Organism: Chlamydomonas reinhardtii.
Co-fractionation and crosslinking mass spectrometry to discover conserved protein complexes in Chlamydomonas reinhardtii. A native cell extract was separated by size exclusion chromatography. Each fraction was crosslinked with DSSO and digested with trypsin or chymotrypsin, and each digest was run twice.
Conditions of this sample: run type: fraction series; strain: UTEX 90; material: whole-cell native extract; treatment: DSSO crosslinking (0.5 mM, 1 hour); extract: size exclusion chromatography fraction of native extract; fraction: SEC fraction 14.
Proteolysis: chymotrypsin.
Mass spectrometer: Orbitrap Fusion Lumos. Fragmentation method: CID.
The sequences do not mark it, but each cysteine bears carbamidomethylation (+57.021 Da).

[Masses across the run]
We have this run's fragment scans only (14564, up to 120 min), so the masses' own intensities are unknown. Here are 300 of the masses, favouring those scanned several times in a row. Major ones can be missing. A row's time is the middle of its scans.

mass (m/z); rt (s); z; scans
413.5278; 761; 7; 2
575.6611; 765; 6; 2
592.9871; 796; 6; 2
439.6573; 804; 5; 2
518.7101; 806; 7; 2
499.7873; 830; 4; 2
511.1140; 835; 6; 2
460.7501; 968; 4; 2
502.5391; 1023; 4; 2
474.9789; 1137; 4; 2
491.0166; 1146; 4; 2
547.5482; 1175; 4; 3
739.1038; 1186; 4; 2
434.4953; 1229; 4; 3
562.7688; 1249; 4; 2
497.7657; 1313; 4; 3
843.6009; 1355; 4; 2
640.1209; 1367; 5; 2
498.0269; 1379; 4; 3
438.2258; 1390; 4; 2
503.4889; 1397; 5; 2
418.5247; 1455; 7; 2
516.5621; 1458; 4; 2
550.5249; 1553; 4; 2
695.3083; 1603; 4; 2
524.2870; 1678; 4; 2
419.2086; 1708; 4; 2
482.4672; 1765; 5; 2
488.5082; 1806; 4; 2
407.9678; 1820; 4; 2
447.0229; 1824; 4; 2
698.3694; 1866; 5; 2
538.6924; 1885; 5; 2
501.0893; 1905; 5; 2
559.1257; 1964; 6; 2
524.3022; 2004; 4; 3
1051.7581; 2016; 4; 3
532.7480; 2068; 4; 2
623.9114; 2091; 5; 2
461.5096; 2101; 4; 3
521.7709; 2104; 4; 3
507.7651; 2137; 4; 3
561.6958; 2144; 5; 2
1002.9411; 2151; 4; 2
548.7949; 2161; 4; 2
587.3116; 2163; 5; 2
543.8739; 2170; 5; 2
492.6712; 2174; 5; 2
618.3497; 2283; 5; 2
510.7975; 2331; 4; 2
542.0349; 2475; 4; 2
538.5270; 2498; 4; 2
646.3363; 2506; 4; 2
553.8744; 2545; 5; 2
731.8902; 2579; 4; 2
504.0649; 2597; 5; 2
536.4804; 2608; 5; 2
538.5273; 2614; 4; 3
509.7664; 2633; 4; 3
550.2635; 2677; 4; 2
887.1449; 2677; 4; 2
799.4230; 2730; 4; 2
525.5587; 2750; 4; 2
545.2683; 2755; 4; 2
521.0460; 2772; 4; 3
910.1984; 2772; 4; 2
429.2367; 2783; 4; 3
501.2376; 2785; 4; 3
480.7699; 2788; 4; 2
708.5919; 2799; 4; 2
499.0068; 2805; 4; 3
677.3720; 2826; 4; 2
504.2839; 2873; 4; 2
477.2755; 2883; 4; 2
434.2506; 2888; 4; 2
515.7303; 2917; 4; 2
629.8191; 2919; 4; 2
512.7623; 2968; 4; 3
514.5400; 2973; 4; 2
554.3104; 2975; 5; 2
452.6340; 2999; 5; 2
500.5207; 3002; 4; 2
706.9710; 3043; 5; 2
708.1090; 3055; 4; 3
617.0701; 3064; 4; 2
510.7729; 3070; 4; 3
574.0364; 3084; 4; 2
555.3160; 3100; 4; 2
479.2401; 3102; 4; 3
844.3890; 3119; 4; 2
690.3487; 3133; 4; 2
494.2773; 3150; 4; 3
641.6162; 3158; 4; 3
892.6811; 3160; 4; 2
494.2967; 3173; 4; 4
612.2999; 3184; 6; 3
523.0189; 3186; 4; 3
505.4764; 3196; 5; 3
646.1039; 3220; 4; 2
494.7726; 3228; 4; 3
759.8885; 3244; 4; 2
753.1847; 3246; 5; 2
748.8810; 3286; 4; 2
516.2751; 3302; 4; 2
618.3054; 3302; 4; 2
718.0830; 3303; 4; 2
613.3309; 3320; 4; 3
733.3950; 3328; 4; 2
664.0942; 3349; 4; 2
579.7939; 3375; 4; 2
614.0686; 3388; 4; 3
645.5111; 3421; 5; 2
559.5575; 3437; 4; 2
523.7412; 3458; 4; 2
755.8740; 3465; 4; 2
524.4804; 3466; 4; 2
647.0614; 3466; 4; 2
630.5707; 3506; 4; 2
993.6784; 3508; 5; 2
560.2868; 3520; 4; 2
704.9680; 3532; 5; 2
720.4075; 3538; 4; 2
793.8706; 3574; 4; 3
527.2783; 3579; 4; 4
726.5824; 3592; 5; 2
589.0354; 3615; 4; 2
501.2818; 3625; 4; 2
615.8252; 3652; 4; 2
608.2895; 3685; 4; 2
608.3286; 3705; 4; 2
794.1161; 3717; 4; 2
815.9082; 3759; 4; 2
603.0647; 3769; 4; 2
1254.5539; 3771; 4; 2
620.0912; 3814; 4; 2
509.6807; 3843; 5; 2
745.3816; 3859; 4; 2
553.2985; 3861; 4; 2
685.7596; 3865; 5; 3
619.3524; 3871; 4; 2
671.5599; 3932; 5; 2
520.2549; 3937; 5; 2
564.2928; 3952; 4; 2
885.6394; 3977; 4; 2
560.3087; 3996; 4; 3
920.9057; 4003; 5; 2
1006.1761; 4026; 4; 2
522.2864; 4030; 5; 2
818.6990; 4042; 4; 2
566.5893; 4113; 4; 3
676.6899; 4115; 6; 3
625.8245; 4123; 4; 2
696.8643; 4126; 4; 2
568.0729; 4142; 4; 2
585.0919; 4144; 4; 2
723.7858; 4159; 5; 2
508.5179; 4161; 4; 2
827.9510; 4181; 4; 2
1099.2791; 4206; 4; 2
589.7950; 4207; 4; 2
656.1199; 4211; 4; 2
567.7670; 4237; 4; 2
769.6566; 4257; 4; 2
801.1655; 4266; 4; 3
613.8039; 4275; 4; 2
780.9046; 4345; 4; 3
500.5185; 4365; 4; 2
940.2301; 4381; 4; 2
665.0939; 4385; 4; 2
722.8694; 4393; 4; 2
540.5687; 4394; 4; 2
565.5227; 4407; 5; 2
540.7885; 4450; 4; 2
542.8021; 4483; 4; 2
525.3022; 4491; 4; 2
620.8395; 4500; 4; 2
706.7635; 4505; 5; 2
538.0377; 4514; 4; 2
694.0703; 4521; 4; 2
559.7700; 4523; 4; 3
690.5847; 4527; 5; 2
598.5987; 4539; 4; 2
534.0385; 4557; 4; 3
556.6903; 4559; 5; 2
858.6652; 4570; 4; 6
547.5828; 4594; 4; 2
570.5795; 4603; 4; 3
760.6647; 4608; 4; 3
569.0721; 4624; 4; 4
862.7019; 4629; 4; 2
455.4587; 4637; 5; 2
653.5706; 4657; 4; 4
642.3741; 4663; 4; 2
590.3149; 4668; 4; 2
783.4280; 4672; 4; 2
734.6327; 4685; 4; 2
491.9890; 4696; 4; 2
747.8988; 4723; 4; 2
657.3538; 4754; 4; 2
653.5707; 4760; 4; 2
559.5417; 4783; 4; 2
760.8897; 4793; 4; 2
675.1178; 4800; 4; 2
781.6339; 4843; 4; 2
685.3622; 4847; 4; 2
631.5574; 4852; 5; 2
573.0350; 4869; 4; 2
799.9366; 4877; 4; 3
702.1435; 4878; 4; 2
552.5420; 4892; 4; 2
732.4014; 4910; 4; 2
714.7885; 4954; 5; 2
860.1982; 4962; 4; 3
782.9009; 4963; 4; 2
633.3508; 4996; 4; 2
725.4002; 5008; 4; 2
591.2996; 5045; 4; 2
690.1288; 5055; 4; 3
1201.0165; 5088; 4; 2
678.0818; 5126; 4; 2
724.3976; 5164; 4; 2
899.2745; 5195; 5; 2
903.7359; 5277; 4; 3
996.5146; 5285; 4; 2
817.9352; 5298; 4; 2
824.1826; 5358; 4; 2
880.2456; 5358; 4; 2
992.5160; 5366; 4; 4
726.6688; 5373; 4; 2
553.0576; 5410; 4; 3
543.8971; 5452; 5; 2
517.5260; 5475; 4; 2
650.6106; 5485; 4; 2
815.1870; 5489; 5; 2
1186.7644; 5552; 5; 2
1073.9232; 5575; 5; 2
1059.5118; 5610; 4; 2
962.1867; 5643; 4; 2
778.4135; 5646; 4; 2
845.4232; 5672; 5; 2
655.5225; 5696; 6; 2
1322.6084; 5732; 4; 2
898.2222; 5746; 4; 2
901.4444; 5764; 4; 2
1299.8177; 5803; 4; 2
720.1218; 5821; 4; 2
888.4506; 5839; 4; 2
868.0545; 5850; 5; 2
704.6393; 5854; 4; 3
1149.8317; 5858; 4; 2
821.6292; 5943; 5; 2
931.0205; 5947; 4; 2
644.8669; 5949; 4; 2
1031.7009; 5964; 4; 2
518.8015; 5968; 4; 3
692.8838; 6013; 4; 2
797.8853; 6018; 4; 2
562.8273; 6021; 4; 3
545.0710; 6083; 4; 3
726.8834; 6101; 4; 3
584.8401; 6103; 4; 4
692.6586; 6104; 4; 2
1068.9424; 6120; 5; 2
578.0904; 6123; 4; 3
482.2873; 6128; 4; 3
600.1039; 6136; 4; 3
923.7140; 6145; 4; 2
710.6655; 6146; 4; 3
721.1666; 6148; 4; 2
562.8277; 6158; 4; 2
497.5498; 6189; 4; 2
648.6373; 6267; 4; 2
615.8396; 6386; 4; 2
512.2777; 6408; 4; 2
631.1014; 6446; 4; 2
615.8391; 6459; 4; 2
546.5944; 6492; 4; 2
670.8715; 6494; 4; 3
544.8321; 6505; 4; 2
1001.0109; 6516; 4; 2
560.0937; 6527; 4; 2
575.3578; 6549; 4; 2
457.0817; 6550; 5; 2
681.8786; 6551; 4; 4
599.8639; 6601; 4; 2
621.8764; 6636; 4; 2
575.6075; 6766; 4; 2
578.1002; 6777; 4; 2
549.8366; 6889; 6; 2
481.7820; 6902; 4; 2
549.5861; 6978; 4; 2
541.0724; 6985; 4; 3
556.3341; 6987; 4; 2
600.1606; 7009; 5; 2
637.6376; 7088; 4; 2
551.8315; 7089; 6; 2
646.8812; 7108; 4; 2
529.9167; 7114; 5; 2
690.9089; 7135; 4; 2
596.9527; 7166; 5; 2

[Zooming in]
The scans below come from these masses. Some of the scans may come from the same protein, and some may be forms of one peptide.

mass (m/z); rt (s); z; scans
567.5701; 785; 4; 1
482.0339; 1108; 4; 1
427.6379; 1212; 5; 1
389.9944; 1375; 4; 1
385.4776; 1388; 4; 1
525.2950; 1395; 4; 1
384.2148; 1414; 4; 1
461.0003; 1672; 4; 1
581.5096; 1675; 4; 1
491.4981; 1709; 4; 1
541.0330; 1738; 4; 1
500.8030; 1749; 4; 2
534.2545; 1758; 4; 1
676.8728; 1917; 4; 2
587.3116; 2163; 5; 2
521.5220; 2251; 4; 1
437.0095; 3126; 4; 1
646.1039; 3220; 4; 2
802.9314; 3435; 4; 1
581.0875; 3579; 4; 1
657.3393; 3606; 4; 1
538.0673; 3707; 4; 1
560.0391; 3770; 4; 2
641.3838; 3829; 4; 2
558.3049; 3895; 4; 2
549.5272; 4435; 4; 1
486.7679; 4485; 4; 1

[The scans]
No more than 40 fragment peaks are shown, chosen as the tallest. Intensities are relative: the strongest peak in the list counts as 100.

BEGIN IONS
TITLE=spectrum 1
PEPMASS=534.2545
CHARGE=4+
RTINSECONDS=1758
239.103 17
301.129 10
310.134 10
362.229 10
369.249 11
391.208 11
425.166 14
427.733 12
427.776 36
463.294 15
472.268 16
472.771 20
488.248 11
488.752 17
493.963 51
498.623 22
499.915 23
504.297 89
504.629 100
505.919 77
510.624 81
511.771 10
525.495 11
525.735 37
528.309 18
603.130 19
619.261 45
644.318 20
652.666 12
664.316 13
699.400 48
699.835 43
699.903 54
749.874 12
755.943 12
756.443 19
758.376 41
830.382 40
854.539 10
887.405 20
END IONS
Peak identities: y8 2+ (488.248), y13 2+ (758.376), y13 3+ (505.919), b6 (619.261), b6 2+ (310.134), b6-H2O 2+ (301.129)
Top hit: CRSGSAPDTQVISDNVKHY
Posterior probability: 0.60
Protein: proteasome endopeptidase complex (CHLRE_12g531100v5, A8IVY4), if the peptide is right

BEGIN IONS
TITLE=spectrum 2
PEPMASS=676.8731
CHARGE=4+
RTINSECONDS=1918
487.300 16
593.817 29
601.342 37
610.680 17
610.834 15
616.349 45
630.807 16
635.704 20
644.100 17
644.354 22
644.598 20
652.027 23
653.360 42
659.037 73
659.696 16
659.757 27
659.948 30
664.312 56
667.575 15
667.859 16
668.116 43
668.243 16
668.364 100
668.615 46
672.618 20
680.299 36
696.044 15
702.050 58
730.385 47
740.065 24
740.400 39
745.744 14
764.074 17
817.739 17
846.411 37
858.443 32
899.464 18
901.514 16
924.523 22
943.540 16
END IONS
Peak identities: y4 (487.300), y5 (601.342), y6 (730.385), y7 (858.443), y18 3+ (745.744), b16 3+ (616.349), b17 3+ (659.037), b18 3+ (702.050), b19 3+ (740.065), b8-H2O (901.514), p-NH3 4+ (672.618), b19 3+ iso1 (740.400)
Top hit: GIAIDHRRRNKSLESLQENAQRL
Posterior probability: 0.60
Protein: 60S ribosomal protein L13 (CHLRE_14g630100v5, A8IUV7), if the peptide is right

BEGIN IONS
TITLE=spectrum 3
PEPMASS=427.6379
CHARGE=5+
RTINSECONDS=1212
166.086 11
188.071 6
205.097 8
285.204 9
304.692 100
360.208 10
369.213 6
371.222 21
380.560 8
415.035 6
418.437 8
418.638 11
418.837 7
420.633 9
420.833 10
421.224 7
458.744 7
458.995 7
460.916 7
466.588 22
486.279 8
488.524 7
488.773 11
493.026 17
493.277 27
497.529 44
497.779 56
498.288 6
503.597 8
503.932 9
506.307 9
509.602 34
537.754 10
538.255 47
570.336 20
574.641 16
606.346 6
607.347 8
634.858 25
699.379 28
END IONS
Peak identities: y1 (166.086), y5 2+ (304.692), y6 2+ (369.213), y14 3+ (574.641), b2 (285.204), b8 2+ (506.307), b9 2+ (570.336), b9 3+ (380.560), b10 2+ (634.858), b11 2+ (699.379), b11 3+ (466.588), b12 3+ (509.602), y6-H2O 2+ (360.208)
Top hit: RKQTERVIQEEESKKVF
Posterior probability: 0.99
Protein: ATP-dependent Clp protease proteolytic subunit (clpP, P42380)

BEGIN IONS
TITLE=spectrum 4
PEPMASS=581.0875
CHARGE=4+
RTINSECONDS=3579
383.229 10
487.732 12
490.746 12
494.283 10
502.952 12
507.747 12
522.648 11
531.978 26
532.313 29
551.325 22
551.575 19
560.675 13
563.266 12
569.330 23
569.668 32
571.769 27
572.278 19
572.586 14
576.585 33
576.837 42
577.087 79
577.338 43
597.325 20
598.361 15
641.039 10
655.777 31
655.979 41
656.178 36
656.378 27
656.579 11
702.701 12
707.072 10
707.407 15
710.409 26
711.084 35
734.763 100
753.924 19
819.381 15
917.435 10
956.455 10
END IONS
Peak identities: b6 (598.361), b14 3+ (494.283), b15 3+ (531.978), b16 3+ (569.668), b18 3+ (641.039), b20 3+ (711.084), b21 3+ (734.763), y4-H2O (383.229), y6-H2O (597.325), y7-H2O (710.409), y14-H2O 2+ (753.924), p-H2O 4+ (576.585), p-NH3 4+ (576.837), b15 3+ iso1 (532.313), p-NH3 4+ iso1 (577.087), p-NH3 4+ iso2 (577.338)
Top hit: IAVKGEAKPTDKEIIIDVPLAT
Posterior probability: 0.75
Protein: Photosystem I reaction center subunit III, chloroplastic (PSAF, P12356), if the peptide is right

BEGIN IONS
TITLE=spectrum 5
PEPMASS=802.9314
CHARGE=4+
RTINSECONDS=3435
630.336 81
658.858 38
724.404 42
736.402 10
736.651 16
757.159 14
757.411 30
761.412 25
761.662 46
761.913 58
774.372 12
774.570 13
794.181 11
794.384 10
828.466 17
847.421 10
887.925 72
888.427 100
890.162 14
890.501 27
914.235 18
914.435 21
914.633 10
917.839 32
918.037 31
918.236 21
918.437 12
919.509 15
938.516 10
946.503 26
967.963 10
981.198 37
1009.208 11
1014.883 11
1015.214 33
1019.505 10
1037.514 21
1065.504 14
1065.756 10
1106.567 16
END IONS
Peak identities: y10 (1037.514), y18 2+ (946.503), b13 2+ (658.858), b21 3+ (724.404), b26 3+ (890.162), b29 3+ (981.198), b30 3+ (1014.883), y10-H2O (1019.505), b26 3+ iso1 (890.501), b30 3+ iso1 (1015.214)
Top hit: ARLANVPVAATHDPKATKETVPTLSVSGETF at M+1
Posterior probability: 0.60
Protein: glutamate--tRNA ligase (CHLRE_11g467547v5, A8JF35), if the peptide is right

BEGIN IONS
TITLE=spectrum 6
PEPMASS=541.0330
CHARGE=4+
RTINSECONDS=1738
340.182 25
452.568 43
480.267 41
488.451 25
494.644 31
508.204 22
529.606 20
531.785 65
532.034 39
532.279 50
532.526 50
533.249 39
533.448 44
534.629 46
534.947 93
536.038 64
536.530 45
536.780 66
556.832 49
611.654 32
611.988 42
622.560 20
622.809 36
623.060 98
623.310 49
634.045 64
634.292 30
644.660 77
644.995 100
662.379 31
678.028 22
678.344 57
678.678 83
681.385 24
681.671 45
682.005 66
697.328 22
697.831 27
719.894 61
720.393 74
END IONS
Peak identities: y5 2+ (340.182), y11 2+ (697.328), y16 3+ (644.660), y17 3+ (678.344), p-H2O 4+ (536.530), p-NH3 4+ (536.780), y16 3+ iso1 (644.995), y17 3+ iso1 (678.678), y11 2+ iso1 (697.831)
Top hit: KTPKEAIEGHYIDKKCPF
Posterior probability: 0.60
Protein: Small ribosomal subunit protein uS17 N-terminal domain-containing protein (CHLRE_12g514500v5, A8JHC3), if the peptide is right

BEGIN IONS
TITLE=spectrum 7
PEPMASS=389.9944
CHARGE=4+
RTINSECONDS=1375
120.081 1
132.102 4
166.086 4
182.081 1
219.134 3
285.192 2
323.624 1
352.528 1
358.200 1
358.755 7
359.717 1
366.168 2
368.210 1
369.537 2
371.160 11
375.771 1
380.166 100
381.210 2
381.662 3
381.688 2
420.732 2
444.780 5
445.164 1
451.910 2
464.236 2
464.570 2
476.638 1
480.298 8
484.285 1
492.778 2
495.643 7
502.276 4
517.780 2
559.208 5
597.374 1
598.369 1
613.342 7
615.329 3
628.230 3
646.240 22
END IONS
Peak identities: y1 (132.102), y6 2+ (358.755), y8 2+ (444.780), y9 2+ (480.298), y13 3+ (476.638), y14 3+ (495.643), b5 (484.285), b6 (597.374), b9 2+ (420.732), b3-H2O 2+ (120.081)
Top hit: AGKLNLAGDVKKTKL at M+1
Posterior probability: 0.99
Protein: glutamate--tRNA ligase (CHLRE_11g467547v5, A8JF35)

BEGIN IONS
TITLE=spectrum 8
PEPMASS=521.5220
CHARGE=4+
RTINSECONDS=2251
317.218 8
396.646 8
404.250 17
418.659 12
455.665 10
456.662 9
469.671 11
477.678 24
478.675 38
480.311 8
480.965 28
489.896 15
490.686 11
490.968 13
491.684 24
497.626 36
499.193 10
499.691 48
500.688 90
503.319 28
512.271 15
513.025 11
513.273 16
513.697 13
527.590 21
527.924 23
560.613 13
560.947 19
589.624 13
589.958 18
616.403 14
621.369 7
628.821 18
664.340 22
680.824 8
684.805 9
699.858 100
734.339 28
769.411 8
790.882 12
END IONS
Peak identities: y3 (317.218), y4 (404.250), y5 (503.319), y6 (616.403), y16 3+ (560.947), b12 2+ (684.805), b13 2+ (734.339), b13 3+ (489.896), b14 2+ (790.882), b14 3+ (527.590), b15 3+ (560.613), b16 3+ (589.624), b14 3+ iso1 (527.924), b16 3+ iso1 (589.958)
Top hit: RFVM[Oxidation]ESGAKGCEVIVSGKL
Posterior probability: 0.90
Protein: 40S ribosomal protein S3 (CHLRE_02g102250v5, A0A2K3E2C7)

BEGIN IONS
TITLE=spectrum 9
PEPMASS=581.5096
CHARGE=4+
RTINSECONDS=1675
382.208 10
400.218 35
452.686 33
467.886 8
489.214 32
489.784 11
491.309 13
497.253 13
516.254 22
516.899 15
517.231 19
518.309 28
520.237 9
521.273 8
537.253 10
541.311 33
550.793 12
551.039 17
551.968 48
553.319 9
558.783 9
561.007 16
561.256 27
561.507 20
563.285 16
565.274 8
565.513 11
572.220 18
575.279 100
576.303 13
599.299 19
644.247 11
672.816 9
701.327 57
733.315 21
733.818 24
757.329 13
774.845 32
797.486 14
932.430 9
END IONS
Peak identities: y8 2+ (497.253), y10 2+ (599.299), y11 2+ (672.816), y12 2+ (701.327), y12 3+ (467.886), y13 2+ (774.845), y13 3+ (516.899), b5-H2O (644.247), b6-H2O (757.329), b7-H2O 2+ (452.686), p-CH4SO 4+ (565.513), y13 3+ iso1 (517.231)
Top hit: EDRTCIM[Oxidation]GM[Oxidation]GFPTDNQKKY
Posterior probability: 0.90
Protein: Peptidase M11 gametolysin domain-containing protein (CHLRE_06g278165v5, A0A2K3DP12)

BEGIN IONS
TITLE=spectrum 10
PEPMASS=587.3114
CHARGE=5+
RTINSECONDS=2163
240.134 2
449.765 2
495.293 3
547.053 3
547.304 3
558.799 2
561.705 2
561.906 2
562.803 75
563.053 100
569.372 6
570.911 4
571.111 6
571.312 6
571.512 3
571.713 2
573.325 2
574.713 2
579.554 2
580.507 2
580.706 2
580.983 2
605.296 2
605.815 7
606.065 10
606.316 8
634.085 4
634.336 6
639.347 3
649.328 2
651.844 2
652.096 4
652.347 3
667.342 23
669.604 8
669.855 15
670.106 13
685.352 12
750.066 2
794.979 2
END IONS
Peak identities: y5 (652.347), y11 2+ (639.347), y19 3+ (750.066), b7 (685.352), y5-H2O (634.336), b2-H2O (240.134), b5-H2O (495.293), b7-H2O (667.342)
Top hit: EKAALGDPNM[Oxidation]RSLQKGDVIQLERKGY
Posterior probability: 0.60
Protein: glutamate--tRNA ligase (CHLRE_11g467547v5, A8JF35), if the peptide is right

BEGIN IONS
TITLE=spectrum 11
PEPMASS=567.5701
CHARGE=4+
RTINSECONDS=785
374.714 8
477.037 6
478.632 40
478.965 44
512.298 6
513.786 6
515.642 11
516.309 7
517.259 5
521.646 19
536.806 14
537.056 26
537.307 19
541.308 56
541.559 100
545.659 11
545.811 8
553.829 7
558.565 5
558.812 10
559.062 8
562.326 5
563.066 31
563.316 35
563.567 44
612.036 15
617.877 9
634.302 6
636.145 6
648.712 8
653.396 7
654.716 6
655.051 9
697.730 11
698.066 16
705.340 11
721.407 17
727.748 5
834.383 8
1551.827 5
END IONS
Peak identities: y6 (634.302), y7 (705.340), y8 (834.383), y10 2+ (517.259), b10 2+ (553.829), b11 2+ (617.877), b12 2+ (653.396), b13 3+ (478.632), b14 3+ (521.646), b18 3+ (654.716), b19 3+ (697.730), b20 3+ (721.407), p-H2O 4+ (563.066), p-NH3 4+ (563.316), b13 3+ iso1 (478.965), p-NH3 4+ iso1 (563.567), b18 3+ iso1 (655.051), b19 3+ iso1 (698.066)
Top hit: NVRQVGPRAKKAKEAAKEEAS
Posterior probability: 0.90
Protein: 60S ribosomal protein L13 (CHLRE_14g630100v5, A8IUV7)

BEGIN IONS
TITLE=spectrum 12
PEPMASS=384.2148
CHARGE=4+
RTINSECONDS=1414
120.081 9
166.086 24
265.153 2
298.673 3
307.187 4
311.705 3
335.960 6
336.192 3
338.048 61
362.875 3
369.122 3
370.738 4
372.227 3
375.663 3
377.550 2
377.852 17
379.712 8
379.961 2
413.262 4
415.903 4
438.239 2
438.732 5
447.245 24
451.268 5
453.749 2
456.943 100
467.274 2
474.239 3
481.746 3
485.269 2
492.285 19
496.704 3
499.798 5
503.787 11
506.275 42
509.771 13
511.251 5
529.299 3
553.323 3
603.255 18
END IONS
Peak identities: y7 2+ (447.245), y8 2+ (503.787), y8 3+ (336.192), y9 2+ (553.323), b9 2+ (506.275), y7-H2O 2+ (438.239), y7-NH3 2+ (438.732), b2-H2O 2+ (120.081), b5-NH3 (511.251), p-H2O 4+ (379.712), p-NH3 4+ (379.961)
Top hit: QKGDVIQLERKGY
Posterior probability: 0.85
Protein: glutamate--tRNA ligase (CHLRE_11g467547v5, A8JF35)

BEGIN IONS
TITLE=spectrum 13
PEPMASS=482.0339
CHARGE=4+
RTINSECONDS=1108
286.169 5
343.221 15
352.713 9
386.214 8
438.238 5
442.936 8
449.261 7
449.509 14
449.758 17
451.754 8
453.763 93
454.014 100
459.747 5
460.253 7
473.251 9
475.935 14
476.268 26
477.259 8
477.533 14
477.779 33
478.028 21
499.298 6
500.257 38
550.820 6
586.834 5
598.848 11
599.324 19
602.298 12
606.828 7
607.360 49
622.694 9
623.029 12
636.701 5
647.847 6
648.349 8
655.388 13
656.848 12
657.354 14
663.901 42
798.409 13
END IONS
Peak identities: y8 3+ (343.221), y10 2+ (607.360), y11 2+ (663.901), y11 3+ (442.936), b3 (386.214), b4 (500.257), b5 (599.324), y10-NH3 2+ (598.848), y11-NH3 2+ (655.388), p-H2O 4+ (477.533), p-NH3 4+ (477.779), p-NH3 4+ iso1 (478.028)
Top hit: RTQNVLGEKGRRIREL
Posterior probability: 0.90
Protein: 40S ribosomal protein S3 (CHLRE_02g102250v5, A0A2K3E2C7)

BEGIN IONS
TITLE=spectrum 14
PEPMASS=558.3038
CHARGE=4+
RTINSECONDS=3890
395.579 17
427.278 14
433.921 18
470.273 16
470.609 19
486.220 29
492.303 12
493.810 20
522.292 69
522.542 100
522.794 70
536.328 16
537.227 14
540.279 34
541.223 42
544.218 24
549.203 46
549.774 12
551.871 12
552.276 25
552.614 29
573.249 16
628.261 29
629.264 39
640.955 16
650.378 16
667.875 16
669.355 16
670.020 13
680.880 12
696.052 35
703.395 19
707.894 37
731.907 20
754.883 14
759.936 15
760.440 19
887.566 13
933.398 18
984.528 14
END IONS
Peak identities: y9 2+ (536.328), y10 3+ (395.579), y11 2+ (650.378), y11 3+ (433.921), y12 2+ (707.894), y18 3+ (696.052), y18 4+ (522.292), b7 (669.355), y18 4+ iso1 (522.542), y18 4+ iso2 (522.794)
Top hit: SGPVKEAFDDLQGKGVLRKW
Posterior probability: 0.90
Protein: Uncharacterized protein (CHLRE_08g379200v5, A8IZ88)

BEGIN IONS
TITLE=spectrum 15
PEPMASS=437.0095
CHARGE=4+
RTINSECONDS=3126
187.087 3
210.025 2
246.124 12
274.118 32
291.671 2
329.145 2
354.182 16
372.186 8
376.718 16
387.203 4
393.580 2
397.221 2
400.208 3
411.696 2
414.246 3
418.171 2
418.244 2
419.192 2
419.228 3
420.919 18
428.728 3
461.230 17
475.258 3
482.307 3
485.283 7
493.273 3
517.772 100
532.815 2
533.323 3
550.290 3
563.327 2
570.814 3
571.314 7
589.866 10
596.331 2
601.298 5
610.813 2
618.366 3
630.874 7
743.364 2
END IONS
Peak identities: y4 (397.221), y10 2+ (532.815), y12 2+ (630.874), y12 3+ (420.919), b4 (414.246), b5 (485.283), b6 2+ (291.671), b12 2+ (618.366)
Top hit: RTGVAPVLRGVEIGLAH
Posterior probability: 0.90
Protein: Photosystem I reaction center subunit XI, chloroplastic (CHLRE_12g486300v5, A8IL32)

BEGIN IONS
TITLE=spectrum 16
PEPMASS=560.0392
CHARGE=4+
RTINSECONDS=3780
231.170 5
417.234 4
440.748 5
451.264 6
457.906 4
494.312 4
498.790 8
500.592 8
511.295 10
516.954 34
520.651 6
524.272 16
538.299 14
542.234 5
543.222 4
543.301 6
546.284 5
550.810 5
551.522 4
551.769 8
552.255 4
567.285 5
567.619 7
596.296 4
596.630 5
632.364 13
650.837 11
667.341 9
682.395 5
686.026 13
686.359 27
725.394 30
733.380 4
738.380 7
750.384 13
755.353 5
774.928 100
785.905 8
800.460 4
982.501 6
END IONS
Peak identities: y3 (451.264), y4 (538.299), y5 (667.341), y6 (738.380), b12 2+ (650.837), b13 2+ (686.359), b13 3+ (457.906), b14 2+ (750.384), b14 3+ (500.592), b15 2+ (785.905), b15 3+ (524.272), b16 3+ (567.285), b17 3+ (596.296), b19 3+ (686.026), b16 3+ iso1 (567.619), b17 3+ iso1 (596.630)
Top hit: AEKVSDRGLCAIAQAESLRY
Posterior probability: 0.90
Protein: 40S ribosomal protein S3 (CHLRE_02g102250v5, A0A2K3E2C7)

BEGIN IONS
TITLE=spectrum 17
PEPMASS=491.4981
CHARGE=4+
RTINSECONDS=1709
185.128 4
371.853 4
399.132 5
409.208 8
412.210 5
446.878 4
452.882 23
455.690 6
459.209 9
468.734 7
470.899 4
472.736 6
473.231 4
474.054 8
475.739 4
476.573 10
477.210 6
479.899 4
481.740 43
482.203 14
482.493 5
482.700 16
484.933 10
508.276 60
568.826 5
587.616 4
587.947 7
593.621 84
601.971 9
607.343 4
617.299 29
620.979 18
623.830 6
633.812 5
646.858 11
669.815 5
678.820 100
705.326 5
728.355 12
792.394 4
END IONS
Peak identities: y3 (409.208), y4 (508.276), y5 (607.343), y16 3+ (593.621), y17 3+ (617.299), b2 (185.128), b11 3+ (371.853), b13 2+ (678.820), b13 3+ (452.882), b14 2+ (728.355), b13-H2O 2+ (669.815)
Top hit: LASM[Oxidation]TRGTHAANEVVDKF
Posterior probability: 0.90
Protein: COP9 signalosome complex subunit 6 (CHLRE_11g467647v5, Q2MJW1)

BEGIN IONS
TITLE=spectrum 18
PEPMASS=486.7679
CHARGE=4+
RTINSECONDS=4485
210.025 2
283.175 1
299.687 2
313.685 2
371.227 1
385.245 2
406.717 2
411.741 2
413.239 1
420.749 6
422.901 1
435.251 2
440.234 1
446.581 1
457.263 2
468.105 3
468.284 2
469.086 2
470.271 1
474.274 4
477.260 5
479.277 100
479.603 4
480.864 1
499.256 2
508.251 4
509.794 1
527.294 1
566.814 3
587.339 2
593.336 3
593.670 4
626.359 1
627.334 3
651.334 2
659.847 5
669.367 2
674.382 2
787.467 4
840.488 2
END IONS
Peak identities: y4 (508.251), y8 2+ (474.274), y9 2+ (509.794), y10 2+ (566.814), y12 2+ (659.847), y12 3+ (440.234), b5 (527.294), b6 (626.359), b6 2+ (313.685), b8 2+ (406.717), b10 2+ (499.256), b12 3+ (422.901), b13 2+ (669.367), b13 3+ (446.581), b14 3+ (479.603), y12-NH3 2+ (651.334)
Top hit: ARIDAVDANAIRAVADRF
Posterior probability: 0.99
Protein: mitochondrial processing peptidase (CHLRE_12g523850v5, A8J5P7)

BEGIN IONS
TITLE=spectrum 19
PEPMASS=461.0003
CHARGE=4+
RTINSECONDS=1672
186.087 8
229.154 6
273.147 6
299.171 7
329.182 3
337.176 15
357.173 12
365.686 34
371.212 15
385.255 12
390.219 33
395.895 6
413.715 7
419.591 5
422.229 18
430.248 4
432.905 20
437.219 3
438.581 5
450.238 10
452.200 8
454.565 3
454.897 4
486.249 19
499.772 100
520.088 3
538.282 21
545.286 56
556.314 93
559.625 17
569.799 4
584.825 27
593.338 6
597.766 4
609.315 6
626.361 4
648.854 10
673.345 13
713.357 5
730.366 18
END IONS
Peak identities: y2 (229.154), y3 (385.255), y4 (545.286), y4 2+ (273.147), y5 (673.345), y5 2+ (337.176), y6 (730.366), y6 2+ (365.686), y7 2+ (422.229), b8 2+ (450.238), b9 2+ (499.772), b10 2+ (556.314), b10 3+ (371.212), b11 2+ (584.825), b11 3+ (390.219), b12 2+ (648.854), b12 3+ (432.905), b13 3+ (486.249), b14 3+ (538.282), y6-NH3 2+ (357.173), y7-NH3 2+ (413.715), int(GQ) (186.087), int(IGQ) (299.171)
Top hit: RVREGDSVVIGQCRPL
Posterior probability: 0.99
Protein: Small ribosomal subunit protein uS17 N-terminal domain-containing protein (CHLRE_12g514500v5, A8JHC3)

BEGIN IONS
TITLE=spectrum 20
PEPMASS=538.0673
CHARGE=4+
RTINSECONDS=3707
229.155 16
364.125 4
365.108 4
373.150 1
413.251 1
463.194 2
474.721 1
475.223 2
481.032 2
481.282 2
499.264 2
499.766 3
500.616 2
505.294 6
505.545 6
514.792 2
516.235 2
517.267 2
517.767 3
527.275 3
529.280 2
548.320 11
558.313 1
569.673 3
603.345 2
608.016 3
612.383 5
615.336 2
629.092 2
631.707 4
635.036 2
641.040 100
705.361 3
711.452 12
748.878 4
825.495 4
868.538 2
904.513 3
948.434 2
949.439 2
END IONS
Peak identities: y2 (229.155), b16 3+ (569.673), b17 3+ (608.016), b18 3+ (641.040)
Top hit: IAVKGEAKPTDKEIIIDVPL
Posterior probability: 0.60
Protein: Photosystem I reaction center subunit III, chloroplastic (PSAF, P12356), if the peptide is right

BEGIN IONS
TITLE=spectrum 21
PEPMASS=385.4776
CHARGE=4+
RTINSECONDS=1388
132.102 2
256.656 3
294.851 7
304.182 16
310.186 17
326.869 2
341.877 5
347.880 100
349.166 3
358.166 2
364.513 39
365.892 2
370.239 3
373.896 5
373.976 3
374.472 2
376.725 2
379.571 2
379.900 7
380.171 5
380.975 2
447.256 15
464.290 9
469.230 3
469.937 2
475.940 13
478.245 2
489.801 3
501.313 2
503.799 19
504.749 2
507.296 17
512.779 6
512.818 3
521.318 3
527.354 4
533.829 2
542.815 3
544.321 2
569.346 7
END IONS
Peak identities: y1 (132.102), y8 2+ (478.245), b9 2+ (507.296), b12 3+ (469.937), p-H2O 4+ (380.975)
Top hit: TKKLIDNLSHKEL
Posterior probability: 0.85
Protein: ATP-dependent Clp protease proteolytic subunit (clpP, P42380)

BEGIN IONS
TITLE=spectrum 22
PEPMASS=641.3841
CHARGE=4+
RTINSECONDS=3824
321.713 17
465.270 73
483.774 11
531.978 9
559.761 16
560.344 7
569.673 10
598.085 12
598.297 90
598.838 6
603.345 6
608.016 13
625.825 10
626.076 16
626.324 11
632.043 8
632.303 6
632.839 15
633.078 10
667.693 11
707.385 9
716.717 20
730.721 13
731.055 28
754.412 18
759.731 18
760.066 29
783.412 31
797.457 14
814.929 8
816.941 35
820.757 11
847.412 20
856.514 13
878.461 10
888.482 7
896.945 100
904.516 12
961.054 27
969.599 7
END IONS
Peak identities: y6 2+ (321.713), y8 (856.514), y9 (969.599), y17 3+ (632.043), b15 2+ (797.457), b15 3+ (531.978), b16 3+ (569.673), b17 3+ (608.016), b18 2+ (961.054)
Top hit: IAVKGEAKPTDKEIIIDVPLATKL
Posterior probability: 0.60
Protein: Photosystem I reaction center subunit III, chloroplastic (PSAF, P12356), if the peptide is right

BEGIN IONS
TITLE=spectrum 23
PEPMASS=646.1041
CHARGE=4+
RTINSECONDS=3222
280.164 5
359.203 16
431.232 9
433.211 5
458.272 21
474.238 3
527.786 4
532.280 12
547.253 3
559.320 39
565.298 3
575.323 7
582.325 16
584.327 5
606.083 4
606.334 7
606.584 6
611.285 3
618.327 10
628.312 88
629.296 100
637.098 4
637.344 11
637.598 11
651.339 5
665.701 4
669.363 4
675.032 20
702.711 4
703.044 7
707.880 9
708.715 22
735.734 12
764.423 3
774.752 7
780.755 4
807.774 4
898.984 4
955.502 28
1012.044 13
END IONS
Peak identities: y3 (359.203), y4 (458.272), y5 (559.320), y5 2+ (280.164), y11 2+ (651.339), y12 2+ (707.880), y13 2+ (764.423), y20 3+ (780.755), b10 2+ (527.786), b11 2+ (584.327), b17 2+ (955.502), b17 3+ (637.344), b18 2+ (1012.044), b18 3+ (675.032), b19 3+ (708.715), b11-H2O 2+ (575.323)
Top hit: AAVQELQRGTLLEKEENITVSPR
Posterior probability: 0.90
Protein: Photosystem I reaction center subunit III, chloroplastic (PSAF, P12356)

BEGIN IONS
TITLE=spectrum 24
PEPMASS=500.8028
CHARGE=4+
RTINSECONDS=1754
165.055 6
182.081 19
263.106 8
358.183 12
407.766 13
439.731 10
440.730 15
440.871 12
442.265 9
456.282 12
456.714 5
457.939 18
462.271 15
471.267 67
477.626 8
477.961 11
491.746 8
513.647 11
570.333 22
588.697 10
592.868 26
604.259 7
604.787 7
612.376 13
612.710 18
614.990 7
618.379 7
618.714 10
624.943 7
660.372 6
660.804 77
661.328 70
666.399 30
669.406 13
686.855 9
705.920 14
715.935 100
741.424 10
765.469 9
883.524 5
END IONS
Peak identities: y4 (462.271), y10 2+ (592.868), y11 2+ (666.399), y12 2+ (715.935), y12 3+ (477.626), y13 2+ (765.469), b3 (358.183), b4 (471.267), b5 (570.333), b6 (669.406), b12 2+ (705.920), b13 3+ (513.647), b15 3+ (588.697), b16 3+ (612.376), y12 3+ iso1 (477.961), b16 3+ iso1 (612.710)
Top hit: RSNLVVFPRNVKKPKAF
Posterior probability: 0.99
Protein: 60S ribosomal protein L13 (CHLRE_14g630100v5, A8IUV7)

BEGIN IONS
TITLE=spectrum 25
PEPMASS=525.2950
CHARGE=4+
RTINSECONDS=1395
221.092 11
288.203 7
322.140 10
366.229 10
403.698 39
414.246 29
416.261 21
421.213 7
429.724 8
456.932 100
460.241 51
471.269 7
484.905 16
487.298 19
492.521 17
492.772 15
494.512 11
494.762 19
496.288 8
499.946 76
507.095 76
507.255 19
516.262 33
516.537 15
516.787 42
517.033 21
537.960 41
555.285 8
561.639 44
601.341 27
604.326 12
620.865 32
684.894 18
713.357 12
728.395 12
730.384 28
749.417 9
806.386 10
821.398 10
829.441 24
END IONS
Peak identities: y2 (288.203), y3 (416.261), y4 (487.298), y5 (601.341), y6 (730.384), y7 2+ (429.724), b10 2+ (620.865), b10 3+ (414.246), b11 2+ (684.894), b11 3+ (456.932), b12 2+ (749.417), b12 3+ (499.946), b13 3+ (537.960), b14 3+ (561.639), b15 3+ (604.326), y6-NH3 (713.357), y7-NH3 2+ (421.213)
Top hit: RRRNKSLESLQENAQRL
Posterior probability: 0.90
Protein: 60S ribosomal protein L13 (CHLRE_14g630100v5, A8IUV7)

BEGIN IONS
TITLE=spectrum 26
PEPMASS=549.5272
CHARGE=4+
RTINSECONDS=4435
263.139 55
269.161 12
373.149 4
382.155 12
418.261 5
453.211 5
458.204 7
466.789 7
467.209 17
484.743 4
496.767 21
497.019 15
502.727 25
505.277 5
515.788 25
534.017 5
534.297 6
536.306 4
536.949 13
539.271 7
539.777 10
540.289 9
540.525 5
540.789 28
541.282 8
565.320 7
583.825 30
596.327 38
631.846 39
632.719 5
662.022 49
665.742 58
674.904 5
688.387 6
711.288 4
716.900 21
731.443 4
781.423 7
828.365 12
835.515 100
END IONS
Peak identities: y11 2+ (596.327), y12 2+ (631.846), y13 2+ (688.387), y14 2+ (716.900), y15 2+ (781.423), b6 2+ (382.155), b8 2+ (467.209), b9 2+ (502.727), b6-H2O 2+ (373.149), b8-H2O 2+ (458.204)
Top hit: CRDTTEGLAGALAKDVRSQF
Posterior probability: 0.90
Protein: Uncharacterized protein (CHLRE_06g259600v5, A0A2K3DMM6)

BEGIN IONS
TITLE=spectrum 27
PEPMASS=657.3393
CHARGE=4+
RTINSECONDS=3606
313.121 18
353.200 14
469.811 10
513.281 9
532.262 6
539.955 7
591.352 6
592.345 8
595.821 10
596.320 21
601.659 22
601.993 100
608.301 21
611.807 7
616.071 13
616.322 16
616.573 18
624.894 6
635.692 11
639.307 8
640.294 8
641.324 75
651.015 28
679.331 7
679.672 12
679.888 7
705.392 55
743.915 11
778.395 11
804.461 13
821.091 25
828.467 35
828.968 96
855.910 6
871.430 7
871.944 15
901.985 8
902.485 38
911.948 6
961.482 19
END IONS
Peak identities: y5 (591.352), y6 (705.392), y6 2+ (353.200), y7 (804.461), b13 3+ (532.262), b15 2+ (911.948), b15 3+ (608.301), b16 2+ (961.482), b16 3+ (641.324), b17 3+ (679.331), b20 3+ (778.395), b21 3+ (821.091), b17 3+ iso1 (679.672)
Top hit: ITKKKVEEDDNFM[Oxidation]DLVNPVTKF
Posterior probability: 0.90
Protein: glutamate--tRNA ligase (CHLRE_11g467547v5, A8JF35)

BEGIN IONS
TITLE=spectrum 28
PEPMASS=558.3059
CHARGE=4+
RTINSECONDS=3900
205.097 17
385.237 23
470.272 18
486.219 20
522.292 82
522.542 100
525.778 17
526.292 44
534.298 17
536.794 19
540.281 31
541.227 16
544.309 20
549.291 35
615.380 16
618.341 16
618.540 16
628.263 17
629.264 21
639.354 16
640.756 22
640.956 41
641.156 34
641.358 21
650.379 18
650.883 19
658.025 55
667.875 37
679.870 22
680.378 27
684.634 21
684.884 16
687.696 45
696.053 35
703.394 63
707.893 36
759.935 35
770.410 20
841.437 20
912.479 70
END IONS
The same precursor as scan 14 and at about the same time. Recurring here: scan 14's y11 2+, y12 2+, y18 3+ and y18 4+.
Peak identities: y1 (205.097), y11 2+ (650.379), y12 2+ (707.893), y18 3+ (696.053), y18 4+ (522.292), y18 4+ iso1 (522.542), y11 2+ iso1 (650.883)
Top hit: SGPVKEAFDDLQGKGVLRKW
Posterior probability: 0.60
Protein: Uncharacterized protein (CHLRE_08g379200v5, A8IZ88), if the peptide is right

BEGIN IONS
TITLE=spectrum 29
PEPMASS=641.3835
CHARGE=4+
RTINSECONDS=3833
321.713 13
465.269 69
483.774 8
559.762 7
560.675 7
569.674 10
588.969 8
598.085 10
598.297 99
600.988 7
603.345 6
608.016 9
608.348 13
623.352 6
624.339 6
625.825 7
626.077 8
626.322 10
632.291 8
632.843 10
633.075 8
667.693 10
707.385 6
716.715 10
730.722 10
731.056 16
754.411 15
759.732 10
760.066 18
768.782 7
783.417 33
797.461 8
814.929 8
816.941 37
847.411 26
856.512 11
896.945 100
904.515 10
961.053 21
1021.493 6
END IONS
Peak identities: y6 2+ (321.713), y8 (856.512), b15 2+ (797.461), b16 3+ (569.674), b17 3+ (608.016), b18 2+ (961.053), b17 3+ iso1 (608.348)
Top hit: IAVKGEAKPTDKEIIIDVPLATKL
Posterior probability: 0.60
Protein: Photosystem I reaction center subunit III, chloroplastic (PSAF, P12356), if the peptide is right

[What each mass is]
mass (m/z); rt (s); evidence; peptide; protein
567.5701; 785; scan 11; NVRQVGPRAKKAKEAAKEEAS; 60S ribosomal protein L13 (A8IUV7)
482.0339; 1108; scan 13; RTQNVLGEKGRRIREL; 40S ribosomal protein S3 (A0A2K3E2C7)
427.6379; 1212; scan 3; RKQTERVIQEEESKKVF; clpP
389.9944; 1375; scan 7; AGKLNLAGDVKKTKL at M+1; glutamate--tRNA ligase (A8JF35)
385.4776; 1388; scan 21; TKKLIDNLSHKEL; clpP
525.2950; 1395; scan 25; RRRNKSLESLQENAQRL; 60S ribosomal protein L13 (A8IUV7)
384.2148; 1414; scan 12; QKGDVIQLERKGY; glutamate--tRNA ligase (A8JF35)
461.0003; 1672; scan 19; RVREGDSVVIGQCRPL; Small ribosomal subunit protein uS17 N-terminal domain-containing protein (A8JHC3)
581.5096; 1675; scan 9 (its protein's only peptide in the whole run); EDRTCIM[Oxidation]GM[Oxidation]GFPTDNQKKY; Peptidase M11 gametolysin domain-containing protein (A0A2K3DP12) (rests on one peptide)
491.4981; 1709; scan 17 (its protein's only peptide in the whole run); LASM[Oxidation]TRGTHAANEVVDKF; COP9 signalosome complex subunit 6 (Q2MJW1) (rests on one peptide)
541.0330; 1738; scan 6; KTPKEAIEGHYIDKKCPF (uncertain); Small ribosomal subunit protein uS17 N-terminal domain-containing protein (A8JHC3), if the peptide is right
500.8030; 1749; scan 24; RSNLVVFPRNVKKPKAF; 60S ribosomal protein L13 (A8IUV7)
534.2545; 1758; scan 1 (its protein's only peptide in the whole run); CRSGSAPDTQVISDNVKHY (uncertain); proteasome endopeptidase complex (A8IVY4), if the peptide is right (rests on one peptide)
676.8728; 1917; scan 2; GIAIDHRRRNKSLESLQENAQRL (uncertain); 60S ribosomal protein L13 (A8IUV7), if the peptide is right
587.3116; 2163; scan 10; EKAALGDPNM[Oxidation]RSLQKGDVIQLERKGY (uncertain); glutamate--tRNA ligase (A8JF35), if the peptide is right
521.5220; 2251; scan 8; RFVM[Oxidation]ESGAKGCEVIVSGKL; 40S ribosomal protein S3 (A0A2K3E2C7)
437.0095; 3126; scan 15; RTGVAPVLRGVEIGLAH; Photosystem I reaction center subunit XI, chloroplastic (A8IL32)
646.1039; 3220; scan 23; AAVQELQRGTLLEKEENITVSPR; PSAF
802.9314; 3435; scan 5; ARLANVPVAATHDPKATKETVPTLSVSGETF at M+1 (uncertain); glutamate--tRNA ligase (A8JF35), if the peptide is right
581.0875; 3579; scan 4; IAVKGEAKPTDKEIIIDVPLAT (uncertain); PSAF, if the peptide is right
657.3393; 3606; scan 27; ITKKKVEEDDNFM[Oxidation]DLVNPVTKF; glutamate--tRNA ligase (A8JF35)
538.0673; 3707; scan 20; IAVKGEAKPTDKEIIIDVPL (uncertain); PSAF, if the peptide is right
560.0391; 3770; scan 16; AEKVSDRGLCAIAQAESLRY; 40S ribosomal protein S3 (A0A2K3E2C7)
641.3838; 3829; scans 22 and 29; IAVKGEAKPTDKEIIIDVPLATKL (uncertain); PSAF, if the peptide is right
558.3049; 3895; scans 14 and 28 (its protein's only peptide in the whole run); SGPVKEAFDDLQGKGVLRKW; Uncharacterized protein (A8IZ88) (rests on one peptide)
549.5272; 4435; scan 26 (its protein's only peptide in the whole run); CRDTTEGLAGALAKDVRSQF; Uncharacterized protein (A0A2K3DMM6) (rests on one peptide)
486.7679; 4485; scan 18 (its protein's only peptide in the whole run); ARIDAVDANAIRAVADRF; mitochondrial processing peptidase (A8J5P7) (rests on one peptide)

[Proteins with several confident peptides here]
- Scans 3 and 21: 2 peptides of ATP-dependent Clp protease proteolytic subunit (clpP, P42380). These scans cover residues 258-270 and 334-350 of its 524 residues.
- Scans 7, 12 and 27: 3 peptides of glutamate--tRNA ligase (CHLRE_11g467547v5, A8JF35). These scans cover residues 636-650, 675-696 and 710-722 of its 763 residues. Scans 5 and 10 may belong here too.
- Scans 8, 13 and 16: 3 peptides of 40S ribosomal protein S3 (CHLRE_02g102250v5, A0A2K3E2C7). These scans cover residues 11-26, 45-64 and 81-99 of its 187 residues.
- Scans 11, 24 and 25: 3 peptides of 60S ribosomal protein L13 (CHLRE_14g630100v5, A8IUV7). These scans cover residues 100-116, 120-136 and 198-218 of its 218 residues. Scan 2 may belong here too.